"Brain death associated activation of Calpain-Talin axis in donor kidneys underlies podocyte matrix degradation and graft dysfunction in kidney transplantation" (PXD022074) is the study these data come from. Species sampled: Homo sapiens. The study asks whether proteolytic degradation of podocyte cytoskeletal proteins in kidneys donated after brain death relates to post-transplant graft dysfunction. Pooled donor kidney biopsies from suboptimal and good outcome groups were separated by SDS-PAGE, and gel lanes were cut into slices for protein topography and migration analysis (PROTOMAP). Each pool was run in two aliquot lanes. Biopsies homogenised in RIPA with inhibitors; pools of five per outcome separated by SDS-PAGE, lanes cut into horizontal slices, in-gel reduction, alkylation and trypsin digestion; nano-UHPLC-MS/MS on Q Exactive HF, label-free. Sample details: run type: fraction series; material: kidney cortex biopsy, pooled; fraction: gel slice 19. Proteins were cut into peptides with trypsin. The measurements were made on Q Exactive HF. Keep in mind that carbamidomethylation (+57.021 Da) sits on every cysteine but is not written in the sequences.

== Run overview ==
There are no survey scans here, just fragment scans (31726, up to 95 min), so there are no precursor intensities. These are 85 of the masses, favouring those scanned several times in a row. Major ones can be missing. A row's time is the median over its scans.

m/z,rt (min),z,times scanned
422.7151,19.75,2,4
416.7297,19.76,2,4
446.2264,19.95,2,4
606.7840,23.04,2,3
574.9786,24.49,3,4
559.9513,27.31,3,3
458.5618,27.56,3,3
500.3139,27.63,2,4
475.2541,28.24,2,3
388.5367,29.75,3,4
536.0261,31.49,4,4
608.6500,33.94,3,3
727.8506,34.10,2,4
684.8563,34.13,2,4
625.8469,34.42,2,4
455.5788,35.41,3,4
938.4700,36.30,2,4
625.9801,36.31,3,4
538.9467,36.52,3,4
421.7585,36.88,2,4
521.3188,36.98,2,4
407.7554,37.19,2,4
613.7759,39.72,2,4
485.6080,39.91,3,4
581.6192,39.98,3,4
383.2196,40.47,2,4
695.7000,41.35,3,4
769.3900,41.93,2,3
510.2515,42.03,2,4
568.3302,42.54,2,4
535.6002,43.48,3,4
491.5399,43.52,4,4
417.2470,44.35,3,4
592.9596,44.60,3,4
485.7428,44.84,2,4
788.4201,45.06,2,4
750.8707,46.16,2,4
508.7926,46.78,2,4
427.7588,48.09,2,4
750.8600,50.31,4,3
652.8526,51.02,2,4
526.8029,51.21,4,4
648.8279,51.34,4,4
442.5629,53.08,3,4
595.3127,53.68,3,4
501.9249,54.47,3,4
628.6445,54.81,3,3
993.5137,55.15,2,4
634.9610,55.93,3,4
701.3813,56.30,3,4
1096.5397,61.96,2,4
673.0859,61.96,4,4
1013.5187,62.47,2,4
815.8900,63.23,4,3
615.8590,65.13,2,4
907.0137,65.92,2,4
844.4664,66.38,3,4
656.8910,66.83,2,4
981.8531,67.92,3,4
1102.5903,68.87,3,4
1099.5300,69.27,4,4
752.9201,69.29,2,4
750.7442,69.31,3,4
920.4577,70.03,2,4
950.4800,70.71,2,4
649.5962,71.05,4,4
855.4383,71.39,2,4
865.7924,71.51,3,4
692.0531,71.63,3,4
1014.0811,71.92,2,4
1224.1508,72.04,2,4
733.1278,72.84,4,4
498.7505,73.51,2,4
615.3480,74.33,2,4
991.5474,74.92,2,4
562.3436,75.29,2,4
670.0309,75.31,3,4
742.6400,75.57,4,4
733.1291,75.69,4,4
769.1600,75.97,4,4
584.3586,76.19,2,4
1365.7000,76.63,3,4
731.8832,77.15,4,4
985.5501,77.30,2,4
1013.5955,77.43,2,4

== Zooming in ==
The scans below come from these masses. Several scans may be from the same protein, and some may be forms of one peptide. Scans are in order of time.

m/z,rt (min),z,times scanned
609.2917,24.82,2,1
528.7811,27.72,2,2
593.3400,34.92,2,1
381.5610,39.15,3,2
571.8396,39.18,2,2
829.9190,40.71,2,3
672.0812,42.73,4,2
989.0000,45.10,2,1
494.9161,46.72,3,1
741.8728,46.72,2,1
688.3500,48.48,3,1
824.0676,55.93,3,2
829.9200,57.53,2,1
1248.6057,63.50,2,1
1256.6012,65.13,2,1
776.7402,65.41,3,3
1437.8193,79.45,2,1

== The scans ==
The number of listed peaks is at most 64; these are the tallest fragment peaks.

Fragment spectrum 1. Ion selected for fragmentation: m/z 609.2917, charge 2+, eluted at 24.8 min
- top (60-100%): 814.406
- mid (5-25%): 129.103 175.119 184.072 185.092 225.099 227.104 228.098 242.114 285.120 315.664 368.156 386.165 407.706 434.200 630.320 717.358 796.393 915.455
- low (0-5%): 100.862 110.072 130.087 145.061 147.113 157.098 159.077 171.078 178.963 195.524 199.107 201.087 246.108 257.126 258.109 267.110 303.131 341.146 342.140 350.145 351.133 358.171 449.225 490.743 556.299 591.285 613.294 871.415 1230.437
Candidate sequences:
1) GSGTTPSPVSGDR (prob. 99%)
Protein: Glutathione hydrolase 5 proenzyme (GGT5, P36269)
Peak labels: {"175.12": "y1 +R", "434.20": "y4 +SGD", "630.32": "y6 +PV", "315.66": "y6(2+)", "717.36": "y7 +S", "814.41": "y8 +P", "407.71": "y8(2+)", "915.46": "y9 +T", "145.06": "b2 +GS", "303.13": "b4 +GT", "871.42": "b10", "613.29": "y6-NH3", "796.39": "y8-H2O", "449.23": "y9-H2O(2+)", "184.07": "b3-H2O", "285.12": "b4-H2O", "386.17": "b5-H2O", "157.10": "PS-CO internal", "159.08": "GT internal", "185.09": "PS internal", "199.11": "TP internal", "228.10": "SGT-H2O internal", "246.11": "SGT internal"}

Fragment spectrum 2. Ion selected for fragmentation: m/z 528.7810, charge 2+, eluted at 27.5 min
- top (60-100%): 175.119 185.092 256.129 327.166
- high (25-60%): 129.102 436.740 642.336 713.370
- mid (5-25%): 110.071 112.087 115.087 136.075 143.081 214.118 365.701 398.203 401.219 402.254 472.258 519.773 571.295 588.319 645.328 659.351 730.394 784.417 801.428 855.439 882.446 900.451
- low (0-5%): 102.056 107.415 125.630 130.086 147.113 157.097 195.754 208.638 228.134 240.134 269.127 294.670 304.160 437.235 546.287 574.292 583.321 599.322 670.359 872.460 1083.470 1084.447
Candidate sequences:
1) [Acetyl]-AAAAAAGEARR (prob. 99%)
Protein: Dihydropteridine reductase (QDPR, P09417)
Peak labels: {"175.12": "y1 +R", "402.25": "y3 +AR", "588.32": "y5 +GE", "659.35": "y6 +A", "730.39": "y7 +A", "365.70": "y7(2+)", "801.43": "y8 +A", "401.22": "y8(2+)", "872.46": "y9 +A", "436.74": "y9(2+)", "472.26": "y10(2+) +A", "185.09": "b2 +[Acetyl]-AA", "256.13": "b3 +A", "327.17": "b4 +A", "398.20": "b5 +A", "882.45": "b10", "571.30": "y5-NH3", "642.34": "y6-NH3", "713.37": "y7-NH3", "855.44": "y9-NH3", "157.10": "a2", "228.13": "a3", "519.77": "prec-H2O(2+)", "115.09": "AA-CO internal", "143.08": "AA internal", "214.12": "AAA internal", "102.06": "Imm-E", "112.09": "Imm-R-NH3"}

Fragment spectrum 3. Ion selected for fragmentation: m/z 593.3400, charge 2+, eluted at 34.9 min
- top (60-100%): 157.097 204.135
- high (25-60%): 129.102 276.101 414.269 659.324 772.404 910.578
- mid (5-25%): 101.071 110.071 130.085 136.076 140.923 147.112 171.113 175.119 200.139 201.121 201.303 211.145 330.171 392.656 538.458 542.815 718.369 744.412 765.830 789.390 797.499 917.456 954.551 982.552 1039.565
Candidate sequences:
1) [Carbamyl]-TMLNRIPLGK (prob. 70%)
Protein: L-xylulose reductase (DCXR, Q7Z4W1), if the peptide is right
Peak labels: {"147.11": "y1 +K", "204.14": "y2 +G", "414.27": "y4 +PL", "797.50": "y7 +NRI", "910.58": "y8 +L", "276.10": "b2 +[Carbamyl]-TM", "659.32": "b5 +LNR", "330.17": "b5(2+)", "772.40": "b6 +I", "982.55": "b8 +PL", "1039.57": "b9 +G", "129.10": "y1-H2O", "130.09": "y1-NH3", "744.41": "a6", "954.55": "a8", "171.11": "LG internal", "211.15": "IP internal"}

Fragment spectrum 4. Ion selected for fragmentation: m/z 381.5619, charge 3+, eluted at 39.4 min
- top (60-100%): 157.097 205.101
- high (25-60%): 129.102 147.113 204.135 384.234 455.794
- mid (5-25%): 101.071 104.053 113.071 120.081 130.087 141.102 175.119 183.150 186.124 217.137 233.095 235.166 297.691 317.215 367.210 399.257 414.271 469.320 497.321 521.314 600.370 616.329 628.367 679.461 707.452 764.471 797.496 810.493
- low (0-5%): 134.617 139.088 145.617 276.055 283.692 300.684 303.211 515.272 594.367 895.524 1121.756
Candidate sequences:
1) TMLNRIPLGK (prob. 99%)
Protein: L-xylulose reductase (DCXR, Q7Z4W1)
Peak labels: {"147.11": "y1 +K", "204.14": "y2 +G", "317.22": "y3 +L", "414.27": "y4 +P", "797.50": "y7 +NRI", "399.26": "y7(2+)", "455.79": "y8(2+) +L", "521.31": "y9(2+) +M", "233.10": "b2 +TM", "616.33": "b5 +LNR", "129.10": "y1-H2O", "130.09": "y1-NH3", "186.12": "y2-H2O", "205.10": "a2", "384.23": "LNR internal", "497.32": "LNRI internal", "515.27": "MLNR internal", "104.05": "Imm-M"}

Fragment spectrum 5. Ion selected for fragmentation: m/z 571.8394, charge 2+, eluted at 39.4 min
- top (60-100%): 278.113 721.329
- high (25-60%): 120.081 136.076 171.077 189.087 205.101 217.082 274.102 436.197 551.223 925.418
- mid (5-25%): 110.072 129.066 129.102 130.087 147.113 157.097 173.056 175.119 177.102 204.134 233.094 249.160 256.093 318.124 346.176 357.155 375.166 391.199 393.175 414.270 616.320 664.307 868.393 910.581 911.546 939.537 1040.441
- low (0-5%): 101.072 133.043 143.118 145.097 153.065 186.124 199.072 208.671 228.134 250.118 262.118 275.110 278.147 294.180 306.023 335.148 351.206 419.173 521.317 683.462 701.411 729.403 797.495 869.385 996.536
Same neutral mass as scan 4, in a different charge state and at about the same time. Recurring here: scan 4's b2, b5, y1, y2, y4, y7 and y9(2+).
Candidate sequences:
1) TMLNRIPLGK (prob. 99%)
Protein: L-xylulose reductase (DCXR, Q7Z4W1)
Peak labels: {"147.11": "y1 +K", "204.13": "y2 +G", "414.27": "y4 +PL", "683.46": "y6 +RI", "797.50": "y7 +N", "910.58": "y8 +L", "521.32": "y9(2+) +M", "233.09": "b2 +TM", "346.18": "b3 +L", "616.32": "b5 +NR", "729.40": "b6 +I", "939.54": "b8 +PL", "129.10": "y1-H2O", "130.09": "y1-NH3", "186.12": "y2-H2O", "205.10": "a2", "701.41": "a6", "911.55": "a8"}
Likely interfering peptide: TDGFGIDTCR (2+, m/z 571.25): y1 175.12, b2 217.08, b3 274.10, y2 335.15, y3 436.20, y4 551.22, y5 664.31, y6 721.33, y7 868.39, y8 925.42, y9 1040.44

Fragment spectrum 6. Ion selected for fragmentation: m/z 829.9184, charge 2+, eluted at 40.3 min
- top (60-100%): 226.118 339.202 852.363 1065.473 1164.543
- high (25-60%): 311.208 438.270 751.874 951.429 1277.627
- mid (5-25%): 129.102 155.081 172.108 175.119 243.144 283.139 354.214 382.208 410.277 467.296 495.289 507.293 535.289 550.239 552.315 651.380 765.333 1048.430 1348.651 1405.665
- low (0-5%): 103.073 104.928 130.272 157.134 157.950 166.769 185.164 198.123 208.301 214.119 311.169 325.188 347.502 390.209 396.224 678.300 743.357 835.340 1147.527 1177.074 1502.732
Candidate sequences:
1) GVPGAIVNVSSQCSQR (prob. 99%)
Protein: L-xylulose reductase (DCXR, Q7Z4W1)
Peak labels: {"175.12": "y1 +R", "390.21": "y3 +SQ", "550.24": "y4 +C", "678.30": "y5 +Q", "765.33": "y6 +S", "852.36": "y7 +S", "951.43": "y8 +V", "1065.47": "y9 +N", "1164.54": "y10 +V", "1277.63": "y11 +I", "1348.65": "y12 +A", "1502.73": "y14 +PG", "751.87": "y14(2+)", "311.17": "b4", "382.21": "b5 +A", "495.29": "b6 +I", "835.34": "y7-NH3", "1147.53": "y10-NH3", "743.36": "y14-NH3(2+)", "129.10": "a2", "354.21": "a5", "467.30": "a6", "155.08": "PG internal", "214.12": "VN internal", "226.12": "PGA internal", "325.19": "VPGA internal", "339.20": "PGAI internal", "438.27": "PGAIV internal", "552.32": "PGAIVN internal"}

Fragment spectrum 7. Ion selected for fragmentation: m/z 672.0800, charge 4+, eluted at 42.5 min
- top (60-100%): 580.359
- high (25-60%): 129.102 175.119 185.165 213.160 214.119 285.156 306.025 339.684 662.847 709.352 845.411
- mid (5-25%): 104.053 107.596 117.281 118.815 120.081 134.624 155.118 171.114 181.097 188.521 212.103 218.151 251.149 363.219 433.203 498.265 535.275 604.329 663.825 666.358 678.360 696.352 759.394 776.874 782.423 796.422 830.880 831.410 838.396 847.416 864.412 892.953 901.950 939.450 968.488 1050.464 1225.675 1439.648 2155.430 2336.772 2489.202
Candidate sequences:
1) VNAVNPTVVMTSM[Oxidation]GQATWSDPHKAK (prob. 65%)
2) VNAVNPTVVM[Oxidation]TSMGQATWSDPHKAK (prob. 25%)
Protein: L-xylulose reductase (DCXR, Q7Z4W1)
Peak labels (first sequence): {"218.15": "y2 +AK", "580.36": "y5 +PHK", "782.42": "y7 +SD", "968.49": "y8 +W", "535.28": "y9(2+) +T", "830.88": "y15(2+)", "214.12": "b2 +VN", "285.16": "b3 +A", "498.27": "b5 +VN", "129.10": "y1-H2O", "339.68": "y6-NH3(2+)", "678.36": "b7-H2O", "104.05": "Imm-M"}

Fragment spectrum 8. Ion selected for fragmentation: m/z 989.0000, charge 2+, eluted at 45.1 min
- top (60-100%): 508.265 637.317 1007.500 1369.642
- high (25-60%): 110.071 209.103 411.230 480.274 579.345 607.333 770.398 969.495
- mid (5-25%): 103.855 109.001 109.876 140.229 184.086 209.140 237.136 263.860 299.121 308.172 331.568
Candidate sequences: no peptide assigned

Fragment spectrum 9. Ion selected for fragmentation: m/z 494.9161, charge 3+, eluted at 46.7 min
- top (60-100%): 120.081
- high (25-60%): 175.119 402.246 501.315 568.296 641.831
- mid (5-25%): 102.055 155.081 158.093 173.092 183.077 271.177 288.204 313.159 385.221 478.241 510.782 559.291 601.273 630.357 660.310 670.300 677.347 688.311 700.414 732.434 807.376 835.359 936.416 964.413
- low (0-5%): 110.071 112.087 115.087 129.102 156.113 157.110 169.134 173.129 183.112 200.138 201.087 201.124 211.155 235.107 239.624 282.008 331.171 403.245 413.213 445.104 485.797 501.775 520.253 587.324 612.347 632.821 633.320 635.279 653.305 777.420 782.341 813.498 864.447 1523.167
Candidate sequences:
1) EAFDRSFEVNLR (prob. 99%)
Protein: L-xylulose reductase (DCXR, Q7Z4W1)
Peak labels: {"175.12": "y1 +R", "288.20": "y2 +L", "402.25": "y3 +N", "501.32": "y4 +V", "630.36": "y5 +E", "777.42": "y6 +F", "864.45": "y7 +S", "510.78": "y8(2+) +R", "568.30": "y9(2+) +D", "641.83": "y10(2+) +F", "677.35": "y11(2+) +A", "201.09": "b2 +EA", "157.11": "y1-H2O", "158.09": "y1-NH3", "271.18": "y2-NH3", "385.22": "y3-NH3", "612.35": "y5-H2O", "501.78": "y8-H2O(2+)", "559.29": "y9-H2O(2+)", "632.82": "y10-H2O(2+)", "633.32": "y10-NH3(2+)", "183.08": "b2-H2O", "601.27": "b5-H2O", "688.31": "b6-H2O", "964.41": "b8-H2O", "102.06": "a1", "173.09": "a2", "235.11": "SF internal", "520.25": "RSFE internal", "112.09": "Imm-R-NH3", "120.08": "Imm-F"}

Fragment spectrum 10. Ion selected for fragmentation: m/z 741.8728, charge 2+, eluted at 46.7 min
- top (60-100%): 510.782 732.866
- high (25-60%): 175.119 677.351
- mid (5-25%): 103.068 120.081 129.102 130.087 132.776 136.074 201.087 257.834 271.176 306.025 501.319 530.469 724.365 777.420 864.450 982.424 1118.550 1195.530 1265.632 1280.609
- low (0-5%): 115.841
Same neutral mass as scan 9, in a different charge state and at about the same time. Recurring here: scan 9's b2, y1, y4, y6, y7, y8(2+) and y11(2+).
Candidate sequences:
1) EAFDRSFEVNLR (prob. 99%)
Protein: L-xylulose reductase (DCXR, Q7Z4W1)
Peak labels: {"175.12": "y1 +R", "501.32": "y4 +VNL", "777.42": "y6 +FE", "864.45": "y7 +S", "510.78": "y8(2+) +R", "677.35": "y11(2+) +AFD", "201.09": "b2 +EA", "982.42": "b8", "1195.53": "b10 +VN", "271.18": "y2-NH3", "1118.55": "y9-NH3", "1265.63": "y10-NH3", "732.87": "prec-H2O(2+)", "120.08": "Imm-F"}

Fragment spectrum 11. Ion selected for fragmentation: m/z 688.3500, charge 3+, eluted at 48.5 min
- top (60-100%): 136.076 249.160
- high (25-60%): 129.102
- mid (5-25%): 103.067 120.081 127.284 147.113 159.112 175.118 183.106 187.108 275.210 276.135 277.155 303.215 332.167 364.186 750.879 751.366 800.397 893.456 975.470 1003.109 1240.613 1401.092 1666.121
Candidate sequences:
1) LYSVVFQEICNRYDKK via the M+1 peak (prob. 90%)
Protein: Pseudouridine-5'-phosphatase (PUDP, Q08623)
Peak labels: {"147.11": "y1 +K", "275.21": "y2 +K", "750.88": "y11(2+)", "800.40": "y12(2+) +V", "893.46": "y14(2+) +SV", "277.16": "b2 +LY", "364.19": "b3 +S", "129.10": "y1-H2O", "187.11": "y3-NH3(2+)", "249.16": "a2", "276.14": "FQ internal", "120.08": "Imm-F", "136.08": "Imm-Y"}

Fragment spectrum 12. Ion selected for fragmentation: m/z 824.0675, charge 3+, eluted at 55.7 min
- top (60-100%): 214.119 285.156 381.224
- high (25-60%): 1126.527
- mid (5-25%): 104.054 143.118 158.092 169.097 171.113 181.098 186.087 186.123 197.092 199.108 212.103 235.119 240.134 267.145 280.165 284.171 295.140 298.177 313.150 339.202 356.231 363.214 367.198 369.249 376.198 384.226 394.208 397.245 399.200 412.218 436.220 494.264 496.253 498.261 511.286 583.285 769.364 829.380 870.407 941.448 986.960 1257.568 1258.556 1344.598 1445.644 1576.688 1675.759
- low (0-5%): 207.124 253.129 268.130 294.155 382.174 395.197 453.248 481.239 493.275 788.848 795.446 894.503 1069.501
Candidate sequences:
1) VNAVNPTVVMTSMGQATWSDPHK (prob. 99%)
Protein: L-xylulose reductase (DCXR, Q7Z4W1)
Peak labels: {"284.17": "y2 +HK", "381.22": "y3 +P", "496.25": "y4 +D", "583.29": "y5 +S", "769.36": "y6 +W", "870.41": "y7 +T", "941.45": "y8 +A", "1069.50": "y9 +Q", "1126.53": "y10 +G", "1257.57": "y11 +M", "1344.60": "y12 +S", "1445.64": "y13 +T", "1576.69": "y14 +M", "788.85": "y14(2+)", "1675.76": "y15 +V", "986.96": "y18(2+) +PTV", "214.12": "b2 +VN", "285.16": "b3 +A", "384.23": "b4 +V", "498.26": "b5 +N", "795.45": "b8 +PTV", "894.50": "b9 +V", "363.21": "y3-H2O", "829.38": "y15-H2O(2+)", "197.09": "b2-NH3", "267.15": "b3-H2O", "268.13": "b3-NH3", "367.20": "b4-NH3", "481.24": "b5-NH3", "186.12": "a2", "356.23": "a4", "143.12": "AV-CO internal", "158.09": "NA-CO internal", "171.11": "AV internal", "181.10": "PT-H2O internal", "186.09": "NA internal", "199.11": "PT internal", "207.12": "PH-CO internal", "212.10": "NP internal", "235.12": "PH internal", "280.17": "PTV-H2O internal", "295.14": "NPT-H2O internal", "298.18": "PTV internal", "313.15": "NPT internal", "397.25": "PTVV internal", "399.20": "NAVN internal", "412.22": "VNPT internal", "104.05": "Imm-M"}

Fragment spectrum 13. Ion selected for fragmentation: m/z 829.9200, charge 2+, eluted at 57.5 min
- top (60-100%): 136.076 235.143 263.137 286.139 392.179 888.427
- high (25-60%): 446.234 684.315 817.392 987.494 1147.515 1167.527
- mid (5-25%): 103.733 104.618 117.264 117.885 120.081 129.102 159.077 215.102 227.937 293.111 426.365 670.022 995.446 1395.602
Candidate sequences:
1) VDAILCVAGGWAGGNAK (prob. 90%)
Protein: Dihydropteridine reductase (QDPR, P09417)
Peak labels: {"446.23": "y5", "817.39": "y9", "888.43": "y10 +A", "987.49": "y11 +V", "1147.52": "y12 +C", "215.10": "b2 +VD", "286.14": "b3 +A", "129.10": "y1-H2O"}

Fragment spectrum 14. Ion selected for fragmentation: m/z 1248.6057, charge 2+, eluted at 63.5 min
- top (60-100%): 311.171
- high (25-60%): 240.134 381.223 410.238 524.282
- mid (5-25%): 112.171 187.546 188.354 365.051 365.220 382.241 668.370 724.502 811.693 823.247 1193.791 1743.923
Candidate sequences:
1) [Delta:H(2)C(2)]-VNAVNPTVVMTSMGQATWSDPHK (prob. 40%)
Protein: L-xylulose reductase (DCXR, Q7Z4W1), if the peptide is right
Peak labels: {"381.22": "y3 +PHK", "240.13": "b2 +[Delta:H(2)C(2)]-VN", "311.17": "b3 +A", "410.24": "b4 +V", "524.28": "b5 +N", "382.24": "a4"}

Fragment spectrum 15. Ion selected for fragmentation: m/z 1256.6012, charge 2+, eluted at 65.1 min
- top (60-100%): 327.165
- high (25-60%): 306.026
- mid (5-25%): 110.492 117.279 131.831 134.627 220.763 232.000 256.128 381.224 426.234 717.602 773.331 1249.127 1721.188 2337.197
Candidate sequences:
1) [Acetyl]-VNAVNPTVVMTSMGQATWSDPHK (prob. 40%)
Protein: L-xylulose reductase (DCXR, Q7Z4W1), if the peptide is right
Peak labels: {"381.22": "y3 +PHK", "256.13": "b2 +[Acetyl]-VN", "327.17": "b3 +A", "426.23": "b4 +V"}

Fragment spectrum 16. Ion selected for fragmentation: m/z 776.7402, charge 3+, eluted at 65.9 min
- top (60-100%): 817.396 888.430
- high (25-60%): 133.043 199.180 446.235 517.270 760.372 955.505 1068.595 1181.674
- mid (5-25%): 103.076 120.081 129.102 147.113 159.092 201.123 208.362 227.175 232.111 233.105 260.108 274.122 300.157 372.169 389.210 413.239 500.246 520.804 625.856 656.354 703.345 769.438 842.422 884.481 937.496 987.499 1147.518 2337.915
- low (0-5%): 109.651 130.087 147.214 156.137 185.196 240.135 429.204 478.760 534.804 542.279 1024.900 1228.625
Relative to scan 13, this peptide measures about 669.37 Da heavier. Recurring here: scan 13's y5, y9, y10, y11 and y12. Shifted by that mass: that scan's b2 to 884.48 (b8 here), b3 to 955.51 (b9 here).
Candidate sequences:
1) LLGEEKVDAILCVAGGWAGGNAK (prob. 99%)
Protein: Dihydropteridine reductase (QDPR, P09417)
Peak labels: {"147.11": "y1 +K", "389.21": "y4 +GNA", "446.24": "y5 +G", "517.27": "y6 +A", "703.35": "y7 +W", "760.37": "y8 +G", "817.40": "y9 +G", "888.43": "y10 +A", "987.50": "y11 +V", "1147.52": "y12 +C", "227.18": "b2 +LL", "413.24": "b4 +GE", "542.28": "b5 +E", "769.44": "b7 +KV", "884.48": "b8 +D", "955.51": "b9 +A", "1068.60": "b10 +I", "534.80": "b10(2+)", "1181.67": "b11 +L", "129.10": "y1-H2O", "130.09": "y1-NH3", "201.12": "y2-NH3", "429.20": "y5-NH3", "500.25": "y6-NH3", "937.50": "b9-H2O", "199.18": "a2", "232.11": "CV-CO internal", "260.11": "CV internal", "274.12": "LC internal", "300.16": "LGE internal", "372.17": "AGGW internal", "133.04": "Imm-C(cam)", "159.09": "Imm-W"}

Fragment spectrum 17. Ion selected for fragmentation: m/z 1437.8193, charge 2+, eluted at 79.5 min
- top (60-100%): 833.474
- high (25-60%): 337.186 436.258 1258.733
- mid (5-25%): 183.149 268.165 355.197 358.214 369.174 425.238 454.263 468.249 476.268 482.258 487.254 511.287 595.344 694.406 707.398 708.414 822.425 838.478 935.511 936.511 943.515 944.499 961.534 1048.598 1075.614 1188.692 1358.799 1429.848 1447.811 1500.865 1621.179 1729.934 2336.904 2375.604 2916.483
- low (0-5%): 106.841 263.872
Candidate sequences:
1) [Delta:H(2)C(2)]-ALGSVGPVDLLVNNAAVALLQPFLEVTK (prob. 40%)
Protein: L-xylulose reductase (DCXR, Q7Z4W1), if the peptide is right
Peak labels: {"476.27": "y4", "833.47": "y7 +PFL", "961.53": "y8 +Q", "1258.73": "y11 +ALL", "268.17": "b3 +[Delta:H(2)C(2)]-ALG", "355.20": "b4 +S", "454.26": "b5 +V", "511.29": "b6 +G", "707.40": "b8 +PV", "822.43": "b9 +D", "935.51": "b10 +L", "1048.60": "b11 +L", "943.52": "y8-H2O", "944.50": "y8-NH3", "1075.61": "y20-H2O(2+)", "337.19": "b4-H2O", "436.26": "b5-H2O", "183.15": "a2", "369.17": "GPVD internal", "425.24": "PVDL internal", "487.25": "PFLE internal"}

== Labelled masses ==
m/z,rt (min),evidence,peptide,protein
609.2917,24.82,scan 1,GSGTTPSPVSGDR,GGT5
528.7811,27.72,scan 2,[Acetyl]-AAAAAAGEARR,QDPR
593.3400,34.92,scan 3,[Carbamyl]-TMLNRIPLGK (uncertain),"DCXR, if the peptide is right"
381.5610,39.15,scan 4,TMLNRIPLGK,DCXR
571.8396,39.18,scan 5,TMLNRIPLGK,DCXR
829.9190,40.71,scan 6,GVPGAIVNVSSQCSQR,DCXR
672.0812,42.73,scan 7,VNAVNPTVVMTSM[Oxidation]GQATWSDPHKAK (site uncertain),DCXR
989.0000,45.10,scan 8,not assigned,-
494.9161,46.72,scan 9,EAFDRSFEVNLR,DCXR
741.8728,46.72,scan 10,EAFDRSFEVNLR,DCXR
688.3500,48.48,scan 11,LYSVVFQEICNRYDKK via the M+1 peak,PUDP
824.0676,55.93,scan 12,VNAVNPTVVMTSMGQATWSDPHK,DCXR
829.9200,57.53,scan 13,VDAILCVAGGWAGGNAK,QDPR
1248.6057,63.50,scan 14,[Delta:H(2)C(2)]-VNAVNPTVVMTSMGQATWSDPHK (only a guess),"DCXR, if the peptide is right"
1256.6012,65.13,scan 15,[Acetyl]-VNAVNPTVVMTSMGQATWSDPHK (only a guess),"DCXR, if the peptide is right"
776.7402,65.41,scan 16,LLGEEKVDAILCVAGGWAGGNAK,QDPR
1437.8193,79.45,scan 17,[Delta:H(2)C(2)]-ALGSVGPVDLLVNNAAVALLQPFLEVTK (only a guess),"DCXR, if the peptide is right"

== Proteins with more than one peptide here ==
- Scans 2, 13 and 16: 3 peptides of Dihydropteridine reductase (QDPR, P09417). These scans cover residues 2-12 and 74-96 of its 244 residues.
- Scans 4, 5, 6, 7, 9, 10 and 12: 5 peptides of L-xylulose reductase (DCXR, Q7Z4W1). These scans cover residues 98-109, 126-141 and 174-208 of its 244 residues. Scans 3, 14, 15 and 17 may belong here too.